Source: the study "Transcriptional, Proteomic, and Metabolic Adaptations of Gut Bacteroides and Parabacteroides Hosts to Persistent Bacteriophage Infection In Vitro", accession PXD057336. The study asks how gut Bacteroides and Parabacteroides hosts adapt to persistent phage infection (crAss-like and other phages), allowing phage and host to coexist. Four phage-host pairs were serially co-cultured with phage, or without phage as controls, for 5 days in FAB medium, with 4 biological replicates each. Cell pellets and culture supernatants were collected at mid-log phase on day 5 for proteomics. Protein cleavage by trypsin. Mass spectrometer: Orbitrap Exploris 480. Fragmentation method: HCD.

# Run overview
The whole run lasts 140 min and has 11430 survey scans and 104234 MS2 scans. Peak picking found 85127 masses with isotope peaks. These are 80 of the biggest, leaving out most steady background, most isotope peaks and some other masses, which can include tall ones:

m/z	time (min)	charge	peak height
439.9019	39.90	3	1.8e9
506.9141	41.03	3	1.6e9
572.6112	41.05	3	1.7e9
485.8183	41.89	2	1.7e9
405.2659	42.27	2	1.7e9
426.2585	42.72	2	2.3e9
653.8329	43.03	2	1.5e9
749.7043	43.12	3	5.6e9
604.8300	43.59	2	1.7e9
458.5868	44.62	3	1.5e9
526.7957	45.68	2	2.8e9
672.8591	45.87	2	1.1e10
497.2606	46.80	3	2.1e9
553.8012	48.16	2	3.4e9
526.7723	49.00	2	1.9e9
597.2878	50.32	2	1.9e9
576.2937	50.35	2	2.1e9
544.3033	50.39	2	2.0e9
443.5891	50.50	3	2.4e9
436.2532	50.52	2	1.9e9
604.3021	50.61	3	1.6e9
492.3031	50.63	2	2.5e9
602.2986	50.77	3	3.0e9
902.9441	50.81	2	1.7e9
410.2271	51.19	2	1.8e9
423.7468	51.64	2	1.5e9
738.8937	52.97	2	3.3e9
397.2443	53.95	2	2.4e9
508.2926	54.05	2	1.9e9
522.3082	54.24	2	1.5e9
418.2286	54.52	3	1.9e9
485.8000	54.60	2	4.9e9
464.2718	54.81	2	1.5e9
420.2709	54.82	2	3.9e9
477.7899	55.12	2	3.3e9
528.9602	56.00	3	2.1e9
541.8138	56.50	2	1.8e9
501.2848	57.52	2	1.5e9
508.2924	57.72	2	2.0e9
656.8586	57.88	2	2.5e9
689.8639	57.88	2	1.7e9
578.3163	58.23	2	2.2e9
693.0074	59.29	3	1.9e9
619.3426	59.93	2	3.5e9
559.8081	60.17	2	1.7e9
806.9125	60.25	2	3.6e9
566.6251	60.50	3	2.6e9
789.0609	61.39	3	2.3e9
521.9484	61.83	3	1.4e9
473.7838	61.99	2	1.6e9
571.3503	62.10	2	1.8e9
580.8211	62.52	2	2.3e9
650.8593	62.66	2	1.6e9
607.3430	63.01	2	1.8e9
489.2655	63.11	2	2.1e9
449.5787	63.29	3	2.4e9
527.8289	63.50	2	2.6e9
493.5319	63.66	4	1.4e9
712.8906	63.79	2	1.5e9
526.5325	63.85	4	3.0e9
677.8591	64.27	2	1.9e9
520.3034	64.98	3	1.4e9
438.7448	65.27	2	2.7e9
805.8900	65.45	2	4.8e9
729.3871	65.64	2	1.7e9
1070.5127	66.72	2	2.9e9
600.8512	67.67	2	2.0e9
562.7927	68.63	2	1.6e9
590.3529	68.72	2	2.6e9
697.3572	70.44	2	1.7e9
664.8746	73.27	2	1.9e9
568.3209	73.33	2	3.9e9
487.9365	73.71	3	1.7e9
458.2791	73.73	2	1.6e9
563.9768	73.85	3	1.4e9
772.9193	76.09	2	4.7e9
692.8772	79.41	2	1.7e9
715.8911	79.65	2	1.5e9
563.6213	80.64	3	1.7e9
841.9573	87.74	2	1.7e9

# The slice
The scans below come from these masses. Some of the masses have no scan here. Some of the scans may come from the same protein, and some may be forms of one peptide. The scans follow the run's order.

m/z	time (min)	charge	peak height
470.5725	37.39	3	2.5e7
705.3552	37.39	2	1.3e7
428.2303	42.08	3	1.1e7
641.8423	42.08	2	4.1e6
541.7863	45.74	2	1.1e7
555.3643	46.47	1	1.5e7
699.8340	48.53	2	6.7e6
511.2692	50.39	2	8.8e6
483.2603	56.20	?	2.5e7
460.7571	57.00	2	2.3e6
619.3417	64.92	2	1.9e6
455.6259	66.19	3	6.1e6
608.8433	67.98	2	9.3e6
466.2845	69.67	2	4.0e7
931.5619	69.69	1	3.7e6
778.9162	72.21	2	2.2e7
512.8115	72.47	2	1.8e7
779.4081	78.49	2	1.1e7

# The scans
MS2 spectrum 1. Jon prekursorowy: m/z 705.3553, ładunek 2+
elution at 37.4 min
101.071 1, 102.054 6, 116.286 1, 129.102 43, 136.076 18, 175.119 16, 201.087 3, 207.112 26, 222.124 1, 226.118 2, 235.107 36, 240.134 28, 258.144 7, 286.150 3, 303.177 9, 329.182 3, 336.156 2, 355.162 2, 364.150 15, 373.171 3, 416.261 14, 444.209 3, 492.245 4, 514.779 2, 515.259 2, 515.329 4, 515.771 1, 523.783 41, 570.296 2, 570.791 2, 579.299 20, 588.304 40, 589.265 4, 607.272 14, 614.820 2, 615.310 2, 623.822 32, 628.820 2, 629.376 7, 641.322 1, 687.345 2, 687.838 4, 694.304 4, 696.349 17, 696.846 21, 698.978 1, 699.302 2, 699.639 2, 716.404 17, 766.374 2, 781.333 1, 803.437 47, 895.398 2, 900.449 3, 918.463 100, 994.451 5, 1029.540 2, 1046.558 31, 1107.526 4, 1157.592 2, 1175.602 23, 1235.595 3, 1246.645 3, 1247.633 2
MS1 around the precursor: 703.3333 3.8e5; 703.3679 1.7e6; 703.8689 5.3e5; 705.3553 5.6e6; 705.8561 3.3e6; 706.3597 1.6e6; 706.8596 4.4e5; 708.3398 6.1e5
Assigned peaks:
918.463 → y8
803.437 → y7
523.783 → y9++
588.304 → y10++
235.107 → b2
623.822 → y11++
1046.558 → y9
240.134 → int EK-H2O
207.112 → a2
1175.602 → y10
696.846 → precursor-NH3++
579.299 → y10-H2O++
136.076 → imm(Y)
696.349 → precursor-H2O++
716.404 → y6
175.119 → y1
364.150 → b3
607.272 → b5
416.261 → y3
303.177 → y2
629.376 → y5
258.144 → int EK
102.054 → imm(E)
994.451 → b9
492.245 → b4
694.304 → b6
589.265 → b5-H2O
515.329 → y4
1107.526 → b10
201.087 → int AE
373.171 → int EKD
1246.645 → y11
900.449 → y8-H2O
329.182 → int AEK
286.150 → y2-NH3
1235.595 → b11
444.209 → int AEKD
1157.592 → y10-H2O
614.820 → y11-H2O++
355.162 → int EKD-H2O
615.310 → y11-NH3++
336.156 → a3
1029.540 → y9-NH3
514.779 → y9-H2O++
781.333 → b7
101.071 → imm(Q)
Suggested sequence: YAEKDSSNVLQR
Confidence in the match: 99%

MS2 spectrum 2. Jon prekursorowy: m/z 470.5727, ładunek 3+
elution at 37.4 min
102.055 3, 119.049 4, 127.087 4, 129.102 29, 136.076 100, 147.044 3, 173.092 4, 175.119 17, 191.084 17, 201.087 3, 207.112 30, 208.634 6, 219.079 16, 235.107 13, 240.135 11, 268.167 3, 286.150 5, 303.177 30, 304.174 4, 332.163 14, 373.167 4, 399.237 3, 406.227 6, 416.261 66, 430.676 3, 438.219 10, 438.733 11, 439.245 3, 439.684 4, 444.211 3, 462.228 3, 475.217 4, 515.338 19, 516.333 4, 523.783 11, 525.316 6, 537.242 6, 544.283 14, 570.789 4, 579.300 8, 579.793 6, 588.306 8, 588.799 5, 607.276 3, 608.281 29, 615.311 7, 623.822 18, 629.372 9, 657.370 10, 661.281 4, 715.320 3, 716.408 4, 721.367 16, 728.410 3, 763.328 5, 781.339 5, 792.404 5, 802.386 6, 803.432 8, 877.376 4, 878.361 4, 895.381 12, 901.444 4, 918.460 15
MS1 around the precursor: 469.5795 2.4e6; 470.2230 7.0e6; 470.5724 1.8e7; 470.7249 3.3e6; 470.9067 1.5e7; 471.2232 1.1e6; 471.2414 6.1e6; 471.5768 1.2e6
The same neutral mass as scan 1, in a different charge state and at about the same time. Recurring here: scan 1's y4, y5, y6, y7, y8, y9++, y10++ and y11++.
Assigned peaks:
136.076 → imm(Y)
416.261 → y3
207.112 → a2
303.177 → y2
515.338 → y4
623.822 → y11++
175.119 → y1
918.460 → y8
235.107 → b2
895.381 → b8
523.783 → y9++
629.372 → y5
588.306 → y10++
803.432 → y7
579.300 → y10-H2O++
615.311 → y11-NH3++
208.634 → y3++
579.793 → y10-NH3++
781.339 → b7
286.150 → y2-NH3
763.328 → b7-H2O
877.376 → b8-H2O
475.217 → b4-NH3
901.444 → y8-NH3
439.684 → b8-NH3++
878.361 → b8-NH3
716.408 → y6
173.092 → int AE-CO
444.211 → int AEKD
607.276 → b5
102.055 → imm(E)
201.087 → int AE
399.237 → y3-NH3
Suggested sequence: YAEKDSSNVLQR
Confidence in the match: 99%
Likely also present: M(ox)AIANTM(ox)R [z=2] - b2 219.079, b3 332.163, y4 537.242, y5 608.281, y6 721.367, y7 792.404

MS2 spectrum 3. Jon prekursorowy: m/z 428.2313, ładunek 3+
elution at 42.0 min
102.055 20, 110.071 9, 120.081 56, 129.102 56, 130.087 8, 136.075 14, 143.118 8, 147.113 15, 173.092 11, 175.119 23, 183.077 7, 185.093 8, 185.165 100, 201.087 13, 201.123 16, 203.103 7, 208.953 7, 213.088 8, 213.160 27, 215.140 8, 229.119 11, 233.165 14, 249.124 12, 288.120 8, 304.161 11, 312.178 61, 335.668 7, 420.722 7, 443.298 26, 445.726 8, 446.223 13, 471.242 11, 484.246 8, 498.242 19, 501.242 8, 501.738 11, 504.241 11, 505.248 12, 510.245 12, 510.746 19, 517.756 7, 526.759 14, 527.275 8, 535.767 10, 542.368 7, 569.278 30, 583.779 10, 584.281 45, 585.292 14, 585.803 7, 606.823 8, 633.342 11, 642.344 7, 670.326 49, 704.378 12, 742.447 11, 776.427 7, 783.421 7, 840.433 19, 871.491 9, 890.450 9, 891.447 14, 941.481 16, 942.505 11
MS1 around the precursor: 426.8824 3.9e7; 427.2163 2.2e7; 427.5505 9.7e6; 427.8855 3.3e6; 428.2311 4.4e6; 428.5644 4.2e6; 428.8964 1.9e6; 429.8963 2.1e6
Assigned peaks:
185.165 → a2
312.178 → y2
670.326 → y6
569.278 → y5
213.160 → b2
175.119 → y1
102.055 → imm(E)
498.242 → y4
840.433 → y8
201.123 → int VE-CO
941.481 → y9
526.759 → y10-H2O++
229.119 → int VE
173.092 → int TA
471.242 → y9++
535.767 → y10++
110.071 → imm(H)
288.120 → int ETG
215.140 → int LT
335.668 → y6++
420.722 → y8++
Suggested sequence: IVETGLTAADHR
Confidence in the match: 99%

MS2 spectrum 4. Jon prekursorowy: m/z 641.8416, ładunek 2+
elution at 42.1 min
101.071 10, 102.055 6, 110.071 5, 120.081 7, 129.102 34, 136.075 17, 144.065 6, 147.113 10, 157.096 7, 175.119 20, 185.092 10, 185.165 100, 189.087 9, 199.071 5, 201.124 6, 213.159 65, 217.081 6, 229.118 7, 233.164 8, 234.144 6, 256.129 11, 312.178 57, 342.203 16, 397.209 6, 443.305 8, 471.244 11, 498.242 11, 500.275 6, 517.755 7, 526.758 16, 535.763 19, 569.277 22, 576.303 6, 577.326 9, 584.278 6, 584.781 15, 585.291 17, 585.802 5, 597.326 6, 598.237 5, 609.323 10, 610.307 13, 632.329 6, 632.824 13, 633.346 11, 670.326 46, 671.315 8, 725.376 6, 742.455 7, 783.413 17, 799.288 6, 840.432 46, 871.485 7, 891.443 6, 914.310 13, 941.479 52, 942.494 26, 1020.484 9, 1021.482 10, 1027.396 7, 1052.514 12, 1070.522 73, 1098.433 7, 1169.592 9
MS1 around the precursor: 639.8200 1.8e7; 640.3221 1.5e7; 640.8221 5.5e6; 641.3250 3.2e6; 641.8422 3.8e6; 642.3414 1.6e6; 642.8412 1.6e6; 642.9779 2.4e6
The same neutral mass as scan 3, at another charge and at about the same time. Shared peaks include scan 3's y2, y4, y5, y6, y8, y9, y9++ and y10++.
Assigned peaks:
185.165 → a2
1070.522 → y10
213.159 → b2
312.178 → y2
941.479 → y9
840.432 → y8
670.326 → y6
569.277 → y5
175.119 → y1
535.763 → y10++
783.413 → y7
526.758 → y10-H2O++
342.203 → b3
1052.514 → y10-H2O
471.244 → y9++
498.242 → y4
1169.592 → y11
229.118 → int VE
500.275 → b5
102.055 → imm(E)
201.124 → int VE-CO
110.071 → imm(H)
Suggested sequence: IVETGLTAADHR
Confidence in the match: 99%

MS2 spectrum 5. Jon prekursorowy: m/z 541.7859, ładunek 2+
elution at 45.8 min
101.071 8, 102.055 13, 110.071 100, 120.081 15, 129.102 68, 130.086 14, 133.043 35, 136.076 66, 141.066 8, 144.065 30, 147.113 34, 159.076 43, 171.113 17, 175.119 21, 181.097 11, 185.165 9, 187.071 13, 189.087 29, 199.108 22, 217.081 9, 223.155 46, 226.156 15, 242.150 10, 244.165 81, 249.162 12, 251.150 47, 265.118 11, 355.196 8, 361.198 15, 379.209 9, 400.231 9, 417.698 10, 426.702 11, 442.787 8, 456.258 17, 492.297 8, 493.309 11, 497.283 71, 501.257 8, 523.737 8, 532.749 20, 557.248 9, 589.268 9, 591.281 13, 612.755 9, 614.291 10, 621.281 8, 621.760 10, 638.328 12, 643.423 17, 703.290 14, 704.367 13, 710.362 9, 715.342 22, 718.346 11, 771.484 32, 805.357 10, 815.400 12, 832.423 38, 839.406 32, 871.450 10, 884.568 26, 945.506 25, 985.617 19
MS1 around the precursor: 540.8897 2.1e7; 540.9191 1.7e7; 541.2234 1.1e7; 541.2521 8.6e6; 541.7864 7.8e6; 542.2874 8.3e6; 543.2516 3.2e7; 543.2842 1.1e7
Assigned peaks:
110.071 → imm(H)
244.165 → y2
129.102 → y1-H2O
251.150 → b2
223.155 → a2
832.423 → y7
147.113 → y1
839.406 → b7
945.506 → y8
361.198 → b3-H2O
226.156 → y2-H2O
130.086 → y1-NH3
102.055 → imm(E)
591.281 → y5
704.367 → y6
815.400 → y7-NH3
379.209 → b3
710.362 → b6
492.297 → b4
355.196 → y3-H2O
101.071 → imm(Q)
Suggested sequence: HLQISMEPK
Confidence in the match: 99%
Likely also present: PTIQQLVRK [z=2] - b2 199.108, y5 643.423, y6 771.484, y7 884.568, y8 985.617

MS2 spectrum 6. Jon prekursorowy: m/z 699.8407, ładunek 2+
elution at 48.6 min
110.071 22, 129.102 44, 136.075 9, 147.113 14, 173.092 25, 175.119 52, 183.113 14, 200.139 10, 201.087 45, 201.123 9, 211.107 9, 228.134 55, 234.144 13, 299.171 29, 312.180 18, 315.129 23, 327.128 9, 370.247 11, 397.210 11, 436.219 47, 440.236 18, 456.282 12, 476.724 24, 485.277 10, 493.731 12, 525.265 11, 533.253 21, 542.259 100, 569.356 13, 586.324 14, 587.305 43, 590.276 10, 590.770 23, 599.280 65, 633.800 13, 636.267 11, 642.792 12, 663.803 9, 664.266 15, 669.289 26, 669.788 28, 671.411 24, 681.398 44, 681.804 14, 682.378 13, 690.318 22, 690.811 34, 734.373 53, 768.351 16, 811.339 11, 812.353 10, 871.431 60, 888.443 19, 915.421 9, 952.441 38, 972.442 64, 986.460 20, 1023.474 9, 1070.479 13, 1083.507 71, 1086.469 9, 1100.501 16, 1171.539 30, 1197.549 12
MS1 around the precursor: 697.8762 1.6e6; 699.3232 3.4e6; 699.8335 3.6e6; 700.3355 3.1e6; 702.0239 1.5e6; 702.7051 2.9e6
Assigned peaks:
972.442 → y9
228.134 → b2
129.102 → y1-H2O
1171.539 → y11
299.171 → b3
1100.501 → y10
768.351 → y7
147.113 → y1
234.144 → y2
397.210 → y3
525.265 → y5
200.139 → a2
915.421 → y8
136.075 → imm(Y)
211.107 → b2-NH3
Suggested sequence: INAQGFNEGAYSK
Confidence in the match: 90%

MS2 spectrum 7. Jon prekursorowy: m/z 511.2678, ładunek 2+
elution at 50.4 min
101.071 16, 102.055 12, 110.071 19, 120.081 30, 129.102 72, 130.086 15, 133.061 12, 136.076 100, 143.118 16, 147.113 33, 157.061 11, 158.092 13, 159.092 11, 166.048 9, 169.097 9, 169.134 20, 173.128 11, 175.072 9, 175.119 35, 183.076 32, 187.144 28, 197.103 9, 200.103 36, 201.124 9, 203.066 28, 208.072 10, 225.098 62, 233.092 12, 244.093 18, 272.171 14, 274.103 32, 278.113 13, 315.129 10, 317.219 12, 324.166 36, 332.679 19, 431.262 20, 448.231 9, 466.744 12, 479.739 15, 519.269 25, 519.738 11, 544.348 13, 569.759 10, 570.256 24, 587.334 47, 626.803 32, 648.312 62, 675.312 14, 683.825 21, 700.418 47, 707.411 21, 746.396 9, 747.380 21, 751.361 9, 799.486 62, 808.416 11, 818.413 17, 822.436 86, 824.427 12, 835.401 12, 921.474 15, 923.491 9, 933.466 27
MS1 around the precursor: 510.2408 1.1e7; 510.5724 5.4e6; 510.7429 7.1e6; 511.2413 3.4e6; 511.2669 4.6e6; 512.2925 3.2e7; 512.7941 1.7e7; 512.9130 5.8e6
Assigned peaks:
136.076 → imm(Y)
822.436 → y7
129.102 → y1-H2O
200.103 → b2
147.113 → y1
183.076 → b2-NH3
933.466 → y8-NH3
707.411 → y6
431.262 → y4
101.071 → imm(Q)
130.086 → y1-NH3
544.348 → y5
466.744 → y8-H2O++
317.219 → y3
315.129 → b3
Suggested sequence: AQDYINGLK
Confidence in the match: 99%

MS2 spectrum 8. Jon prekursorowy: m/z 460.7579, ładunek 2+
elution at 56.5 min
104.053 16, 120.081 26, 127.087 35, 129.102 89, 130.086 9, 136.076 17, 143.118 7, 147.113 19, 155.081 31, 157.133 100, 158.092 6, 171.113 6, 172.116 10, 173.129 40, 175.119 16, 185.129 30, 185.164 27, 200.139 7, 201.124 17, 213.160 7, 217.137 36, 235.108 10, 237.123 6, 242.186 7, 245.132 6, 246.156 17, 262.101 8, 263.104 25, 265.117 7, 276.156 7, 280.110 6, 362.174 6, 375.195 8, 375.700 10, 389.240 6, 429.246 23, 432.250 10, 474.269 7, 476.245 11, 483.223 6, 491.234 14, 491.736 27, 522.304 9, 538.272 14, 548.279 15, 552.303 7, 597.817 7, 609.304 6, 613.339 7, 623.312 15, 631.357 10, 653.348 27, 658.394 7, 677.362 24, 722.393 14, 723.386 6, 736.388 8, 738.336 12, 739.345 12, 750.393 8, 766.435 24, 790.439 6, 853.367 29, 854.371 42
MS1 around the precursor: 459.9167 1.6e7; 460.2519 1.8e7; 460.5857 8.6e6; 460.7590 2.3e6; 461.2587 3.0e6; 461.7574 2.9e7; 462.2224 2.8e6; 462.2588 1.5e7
Assigned peaks:
129.102 → y1-H2O
127.087 → a2
155.081 → b2
653.348 → y5
766.435 → y6
147.113 → y1
136.076 → imm(Y)
432.250 → y7++
130.086 → y1-NH3
552.303 → y4
276.156 → y2
389.240 → y3
Suggested sequence: GPLTYLEK
Confidence in the match: 99%

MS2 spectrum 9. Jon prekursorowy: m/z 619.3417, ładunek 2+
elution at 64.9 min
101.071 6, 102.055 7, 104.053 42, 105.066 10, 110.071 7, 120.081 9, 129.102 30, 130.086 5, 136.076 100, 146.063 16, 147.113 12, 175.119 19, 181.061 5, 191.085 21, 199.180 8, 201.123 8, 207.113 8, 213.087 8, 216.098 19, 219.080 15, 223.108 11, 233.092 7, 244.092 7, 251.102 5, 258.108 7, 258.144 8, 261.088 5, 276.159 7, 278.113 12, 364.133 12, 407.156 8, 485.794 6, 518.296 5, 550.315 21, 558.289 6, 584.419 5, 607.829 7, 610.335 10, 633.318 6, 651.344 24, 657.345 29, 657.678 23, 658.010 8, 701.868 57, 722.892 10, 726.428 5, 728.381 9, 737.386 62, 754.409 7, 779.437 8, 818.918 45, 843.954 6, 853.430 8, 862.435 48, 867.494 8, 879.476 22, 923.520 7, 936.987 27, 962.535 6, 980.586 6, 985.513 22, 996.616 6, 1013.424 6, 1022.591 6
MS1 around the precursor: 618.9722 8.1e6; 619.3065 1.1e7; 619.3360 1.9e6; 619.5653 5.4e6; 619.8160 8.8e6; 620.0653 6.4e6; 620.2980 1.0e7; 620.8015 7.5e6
Assigned peaks:
737.386 → y6-NH3
129.102 → y1-H2O
147.113 → y1
610.335 → precursor-H2O++
258.144 → y2-H2O
867.494 → y7
754.409 → y6
258.108 → b2
276.159 → y2
110.071 → imm(H)
102.055 → a1
980.586 → y8
962.535 → b8
101.071 → imm(Q)
130.086 → y1-NH3
Suggested sequence: EQILHLLDEK
Confidence in the match: 99%

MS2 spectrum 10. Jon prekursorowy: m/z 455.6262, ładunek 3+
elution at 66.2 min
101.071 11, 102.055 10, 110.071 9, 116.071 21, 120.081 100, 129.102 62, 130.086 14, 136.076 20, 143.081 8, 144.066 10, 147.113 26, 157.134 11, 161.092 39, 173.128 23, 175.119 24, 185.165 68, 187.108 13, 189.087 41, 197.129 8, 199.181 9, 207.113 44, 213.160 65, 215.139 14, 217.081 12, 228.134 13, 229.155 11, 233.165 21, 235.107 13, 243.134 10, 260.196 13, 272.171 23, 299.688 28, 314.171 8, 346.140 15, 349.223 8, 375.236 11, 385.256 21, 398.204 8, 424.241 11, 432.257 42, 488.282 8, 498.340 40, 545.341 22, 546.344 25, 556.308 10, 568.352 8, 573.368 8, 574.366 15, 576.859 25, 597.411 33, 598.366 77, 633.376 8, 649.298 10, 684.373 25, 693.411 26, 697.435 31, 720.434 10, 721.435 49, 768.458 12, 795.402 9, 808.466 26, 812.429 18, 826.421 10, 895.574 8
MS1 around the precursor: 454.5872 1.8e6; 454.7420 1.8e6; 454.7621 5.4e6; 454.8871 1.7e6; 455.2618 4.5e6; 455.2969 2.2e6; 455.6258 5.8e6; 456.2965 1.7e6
Assigned peaks:
185.165 → a2
213.160 → b2
498.340 → y4
597.411 → y5
576.859 → y10++
175.119 → y1
272.171 → y2
385.256 → y3
768.458 → b7
101.071 → imm(Q)
102.055 → imm(E)
895.574 → y8
Suggested sequence: VIKEGLQVIIPR
Confidence in the match: 99%

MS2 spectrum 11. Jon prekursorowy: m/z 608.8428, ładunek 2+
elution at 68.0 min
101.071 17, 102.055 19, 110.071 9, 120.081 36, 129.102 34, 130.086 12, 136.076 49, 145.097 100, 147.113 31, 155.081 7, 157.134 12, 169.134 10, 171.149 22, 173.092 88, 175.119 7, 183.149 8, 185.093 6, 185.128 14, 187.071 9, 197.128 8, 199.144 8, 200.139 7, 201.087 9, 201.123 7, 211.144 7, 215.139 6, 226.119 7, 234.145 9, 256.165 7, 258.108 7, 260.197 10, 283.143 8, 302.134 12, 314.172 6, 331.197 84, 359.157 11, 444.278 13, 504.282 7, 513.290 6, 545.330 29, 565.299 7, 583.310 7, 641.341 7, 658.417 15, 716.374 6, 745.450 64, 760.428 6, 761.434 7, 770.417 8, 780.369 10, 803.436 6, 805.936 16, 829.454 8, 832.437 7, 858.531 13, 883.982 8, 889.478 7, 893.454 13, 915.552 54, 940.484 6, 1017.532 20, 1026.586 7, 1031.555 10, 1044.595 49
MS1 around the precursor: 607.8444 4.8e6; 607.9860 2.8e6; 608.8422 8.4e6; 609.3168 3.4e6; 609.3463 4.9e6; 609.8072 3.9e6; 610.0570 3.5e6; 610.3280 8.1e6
Assigned peaks:
145.097 → a2
173.092 → b2
331.197 → y3
745.450 → y7
915.552 → y9
1044.595 → y10
129.102 → y1-H2O
147.113 → y1
545.330 → y5
102.055 → imm(E)
658.417 → y6
858.531 → y8
444.278 → y4
130.086 → y1-NH3
302.134 → b3
359.157 → b4
234.145 → y2
187.071 → int EG
201.087 → int AE
183.149 → int LP-CO
197.128 → int IT-H2O
211.144 → int LP
155.081 → b2-H2O
201.123 → int LS
1026.586 → y10-H2O
258.108 → int AEG
314.172 → y3-NH3
215.139 → int IT
185.093 → int PS
Suggested sequence: TAEGLSITLPSK
Confidence in the match: 99%

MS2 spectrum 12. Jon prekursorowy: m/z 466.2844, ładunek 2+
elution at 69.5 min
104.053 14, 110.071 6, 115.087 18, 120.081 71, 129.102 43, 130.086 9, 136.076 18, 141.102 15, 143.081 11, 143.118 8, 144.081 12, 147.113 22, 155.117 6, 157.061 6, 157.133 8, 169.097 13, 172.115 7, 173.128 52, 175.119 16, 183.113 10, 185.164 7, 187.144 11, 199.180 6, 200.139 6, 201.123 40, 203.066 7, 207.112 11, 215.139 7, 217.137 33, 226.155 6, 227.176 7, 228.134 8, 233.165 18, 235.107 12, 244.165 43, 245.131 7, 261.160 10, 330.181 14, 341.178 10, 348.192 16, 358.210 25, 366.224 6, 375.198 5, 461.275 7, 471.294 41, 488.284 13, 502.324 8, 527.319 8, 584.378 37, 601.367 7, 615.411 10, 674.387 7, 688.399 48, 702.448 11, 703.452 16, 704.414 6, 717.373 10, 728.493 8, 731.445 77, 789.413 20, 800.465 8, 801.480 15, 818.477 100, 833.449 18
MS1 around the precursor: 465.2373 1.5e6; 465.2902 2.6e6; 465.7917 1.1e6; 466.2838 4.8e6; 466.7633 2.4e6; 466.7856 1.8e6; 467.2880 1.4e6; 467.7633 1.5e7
Assigned peaks:
818.477 → y7
731.445 → y6
120.081 → imm(F)
173.128 → a2
688.399 → b6
129.102 → y1-H2O
244.165 → y2
471.294 → y4
201.123 → b2
584.378 → y5
358.210 → y3
147.113 → y1
233.165 → int FI-CO
348.192 → b3
330.181 → b3-H2O
488.284 → int FIIN
235.107 → int SF
207.112 → int SF-CO
341.178 → y3-NH3
261.160 → int FI
183.113 → b2-H2O
130.086 → y1-NH3
228.134 → int IN
800.465 → y7-H2O
461.275 → b4
227.176 → int II
226.155 → y2-H2O
200.139 → int IN-CO
199.180 → int II-CO
366.224 → y6++
Suggested sequence: ISFIINPK
Confidence in the match: 99%

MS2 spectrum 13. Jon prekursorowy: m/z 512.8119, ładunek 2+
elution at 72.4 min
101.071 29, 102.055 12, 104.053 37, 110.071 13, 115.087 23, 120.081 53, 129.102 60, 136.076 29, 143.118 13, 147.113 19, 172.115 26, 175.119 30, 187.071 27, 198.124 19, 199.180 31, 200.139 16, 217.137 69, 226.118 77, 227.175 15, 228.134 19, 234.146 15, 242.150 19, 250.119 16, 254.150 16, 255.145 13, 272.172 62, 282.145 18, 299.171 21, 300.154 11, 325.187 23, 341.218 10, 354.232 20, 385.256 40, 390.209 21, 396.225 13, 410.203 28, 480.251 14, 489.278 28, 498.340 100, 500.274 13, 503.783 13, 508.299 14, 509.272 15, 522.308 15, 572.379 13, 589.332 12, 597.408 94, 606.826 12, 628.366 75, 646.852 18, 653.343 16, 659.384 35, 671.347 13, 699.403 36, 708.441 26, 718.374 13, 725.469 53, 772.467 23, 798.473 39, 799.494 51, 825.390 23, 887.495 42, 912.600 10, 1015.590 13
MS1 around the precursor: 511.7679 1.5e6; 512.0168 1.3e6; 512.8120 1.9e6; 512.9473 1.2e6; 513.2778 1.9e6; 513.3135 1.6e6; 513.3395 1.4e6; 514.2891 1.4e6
Compared with scan 10, this peptide measures about 340.25 Da lighter. Shared peaks include that scan's y1, y2, y3, y4 and y5.
Assigned peaks:
498.340 → y4
597.408 → y5
272.172 → y2
725.469 → y6
385.256 → y3
175.119 → y1
101.071 → imm(Q)
410.203 → b4-H2O
187.071 → b2
708.441 → y6-NH3
299.171 → int GLQ
282.145 → b3-H2O
509.272 → b5-H2O
255.145 → y2-NH3
102.055 → a1
300.154 → b3
341.218 → int LQV
Suggested sequence: EGLQVIIPR
Confidence in the match: 99%
Likely also present: MINYKDLGLVNTR [z=3] - y3 390.209, y4 489.278, y6 659.384, y7 772.467, y8 887.495, y9 1015.590

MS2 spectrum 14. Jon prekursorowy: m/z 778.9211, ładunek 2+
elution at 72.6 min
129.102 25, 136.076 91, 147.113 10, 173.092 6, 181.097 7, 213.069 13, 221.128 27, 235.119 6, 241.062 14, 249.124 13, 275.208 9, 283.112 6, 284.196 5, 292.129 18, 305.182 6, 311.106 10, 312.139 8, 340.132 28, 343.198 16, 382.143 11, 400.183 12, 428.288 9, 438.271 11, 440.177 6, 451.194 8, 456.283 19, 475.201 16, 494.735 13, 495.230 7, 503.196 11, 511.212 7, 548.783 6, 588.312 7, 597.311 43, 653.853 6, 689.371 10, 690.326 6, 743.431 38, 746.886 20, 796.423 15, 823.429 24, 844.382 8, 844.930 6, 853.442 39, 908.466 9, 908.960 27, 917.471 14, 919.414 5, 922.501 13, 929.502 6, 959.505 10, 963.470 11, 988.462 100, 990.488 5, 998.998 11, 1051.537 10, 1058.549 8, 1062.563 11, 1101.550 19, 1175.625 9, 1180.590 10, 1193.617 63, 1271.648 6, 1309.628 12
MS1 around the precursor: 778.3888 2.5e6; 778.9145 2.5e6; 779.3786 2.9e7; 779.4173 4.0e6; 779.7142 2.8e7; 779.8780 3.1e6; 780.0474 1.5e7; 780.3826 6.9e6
Assigned peaks:
988.462 → y10
456.283 → b5
1101.550 → y11
343.198 → b4
494.735 → y10++
438.271 → b5-H2O
1180.590 → b13-H2O
428.288 → a5
1271.648 → y13
173.092 → b2
Suggested sequence: TALGIIPC(cam)GSGNGLAR
Confidence in the match: 90%

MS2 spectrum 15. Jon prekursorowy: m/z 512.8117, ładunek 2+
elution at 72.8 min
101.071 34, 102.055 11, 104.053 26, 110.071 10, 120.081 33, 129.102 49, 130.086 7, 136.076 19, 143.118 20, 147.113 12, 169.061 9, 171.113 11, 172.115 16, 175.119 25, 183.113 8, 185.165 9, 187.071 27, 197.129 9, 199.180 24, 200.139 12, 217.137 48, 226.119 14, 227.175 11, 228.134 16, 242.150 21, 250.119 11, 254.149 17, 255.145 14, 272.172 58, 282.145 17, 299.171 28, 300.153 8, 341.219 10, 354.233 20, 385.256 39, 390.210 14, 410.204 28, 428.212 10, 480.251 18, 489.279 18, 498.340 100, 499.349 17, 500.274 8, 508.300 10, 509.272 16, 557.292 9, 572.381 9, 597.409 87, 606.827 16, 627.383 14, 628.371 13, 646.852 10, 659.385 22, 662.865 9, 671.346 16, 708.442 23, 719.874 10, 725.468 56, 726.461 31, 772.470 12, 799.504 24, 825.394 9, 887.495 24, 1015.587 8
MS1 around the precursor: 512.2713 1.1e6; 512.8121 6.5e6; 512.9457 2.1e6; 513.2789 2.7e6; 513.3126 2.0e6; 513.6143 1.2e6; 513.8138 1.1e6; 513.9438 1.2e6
Same precursor as scan 13 and at about the same time. Shared peaks include that scan's b2, b3, y1, y2, y3, y4, y5 and y6.
Assigned peaks:
498.340 → y4
597.409 → y5
272.172 → y2
725.468 → y6
385.256 → y3
101.071 → imm(Q)
299.171 → int GLQ
410.204 → b4-H2O
187.071 → b2
175.119 → y1
708.442 → y6-NH3
282.145 → b3-H2O
509.272 → b5-H2O
255.145 → y2-NH3
102.055 → a1
341.219 → int LQV
428.212 → b4
169.061 → b2-H2O
300.153 → b3
Suggested sequence: EGLQVIIPR
Confidence in the match: 99%
Likely also present: MINYKDLGLVNTR [z=3] - y3 390.210, y4 489.279, y6 659.385, y7 772.470, y8 887.495, y9 1015.587

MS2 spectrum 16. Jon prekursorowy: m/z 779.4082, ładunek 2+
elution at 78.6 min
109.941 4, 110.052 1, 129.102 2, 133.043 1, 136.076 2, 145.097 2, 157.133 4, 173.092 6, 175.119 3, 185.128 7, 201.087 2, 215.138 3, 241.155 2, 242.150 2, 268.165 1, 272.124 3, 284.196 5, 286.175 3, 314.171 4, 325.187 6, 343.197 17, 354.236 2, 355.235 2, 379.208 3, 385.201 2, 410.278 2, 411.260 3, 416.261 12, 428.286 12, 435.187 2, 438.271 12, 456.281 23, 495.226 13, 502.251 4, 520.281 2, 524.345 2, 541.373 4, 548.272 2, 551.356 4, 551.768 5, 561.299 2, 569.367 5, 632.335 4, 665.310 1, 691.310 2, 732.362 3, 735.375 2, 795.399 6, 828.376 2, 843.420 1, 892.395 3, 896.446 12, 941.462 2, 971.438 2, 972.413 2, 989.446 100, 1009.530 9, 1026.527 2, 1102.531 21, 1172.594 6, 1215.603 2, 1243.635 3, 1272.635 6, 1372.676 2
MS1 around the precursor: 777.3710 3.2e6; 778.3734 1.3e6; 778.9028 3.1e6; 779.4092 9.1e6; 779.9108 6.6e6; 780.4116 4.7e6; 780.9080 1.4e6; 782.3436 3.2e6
Against scan 14, the neutral mass is about 0.97 Da heavier. Recurring here: scan 14's b2, b4 and b5. Moved by the same mass, divided by the ion's charge: scan 14's y10 to 989.446, y10++ to 495.226, y11 to 1102.531, y13 to 1272.635.
Assigned peaks:
989.446 → y10
456.281 → b5
1102.531 → y11
343.197 → b4
495.226 → y10++
416.261 → y4
428.286 → a5
438.271 → b5-H2O
185.128 → int AL
325.187 → b4-H2O
173.092 → b2
1272.635 → y13
569.367 → b6
551.768 → y11++
284.196 → int LGI
551.356 → b6-H2O
157.133 → int AL-CO
541.373 → a6
286.175 → b3
892.395 → y9
732.362 → y8
175.119 → y1
1215.603 → y12
971.438 → y10-H2O
355.235 → int ALGI
145.097 → a2
242.150 → int ALG
972.413 → y10-NH3
268.165 → b3-H2O
133.043 → imm(C(cam))
Suggested sequence: TALGIIPC(cam)GSGN(deam)GLAR
Confidence in the match: 95%

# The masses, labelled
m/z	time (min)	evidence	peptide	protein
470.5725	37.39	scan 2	YAEKDSSNVLQR	Diacylglycerol kinase (A0A6N2XNX6)
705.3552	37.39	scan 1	YAEKDSSNVLQR	Diacylglycerol kinase (A0A6N2XNX6)
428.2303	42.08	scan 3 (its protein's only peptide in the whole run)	IVETGLTAADHR	DUF4105 domain-containing protein (A0A3E4ID95) (rests on one peptide)
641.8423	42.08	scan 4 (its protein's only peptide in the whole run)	IVETGLTAADHR	DUF4105 domain-containing protein (A0A3E4ID95) (rests on one peptide)
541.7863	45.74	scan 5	HLQISMEPK	Diacylglycerol kinase (A0A6N2XNX6)
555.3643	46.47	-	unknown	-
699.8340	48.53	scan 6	INAQGFNEGAYSK	alpha-L-fucosidase (A0AAQ0LN68)
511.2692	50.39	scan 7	AQDYINGLK	Diacylglycerol kinase (A0A6N2XNX6)
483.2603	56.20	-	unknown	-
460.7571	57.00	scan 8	GPLTYLEK	Diacylglycerol kinase (A0A6N2XNX6)
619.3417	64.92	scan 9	EQILHLLDEK	Diacylglycerol kinase (A0A6N2XNX6)
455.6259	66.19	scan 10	VIKEGLQVIIPR	Diacylglycerol kinase (A0A6N2XNX6)
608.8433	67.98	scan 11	TAEGLSITLPSK	alpha-L-fucosidase (A0AAQ0LN68)
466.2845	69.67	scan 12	ISFIINPK	Diacylglycerol kinase (A0A6N2XNX6)
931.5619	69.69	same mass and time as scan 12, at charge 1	ISFIINPK	Diacylglycerol kinase (A0A6N2XNX6)
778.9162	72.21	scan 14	TALGIIPC(cam)GSGNGLAR	Diacylglycerol kinase (A0A6N2XNX6)
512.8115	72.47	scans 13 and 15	EGLQVIIPR	Diacylglycerol kinase (A0A6N2XNX6)
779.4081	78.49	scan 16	TALGIIPC(cam)GSGN(deam)GLAR	Diacylglycerol kinase (A0A6N2XNX6)

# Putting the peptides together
- Scans 1, 2, 5, 7, 8, 9, 10, 12, 13, 14, 15 and 16: 9 peptides of Diacylglycerol kinase (dagK_1, A0A6N2XNX6, Bacteroides intestinalis). These scans cover residues 8-15, 22-31, 86-110, 157-164 and 284-316 of its 343 residues.
- Scans 6 and 11: 2 peptides of alpha-L-fucosidase (DWX27_11950, A0AAQ0LN68, Bacteroides intestinalis). These scans cover residues 450-462 and 522-533 of its 546 residues.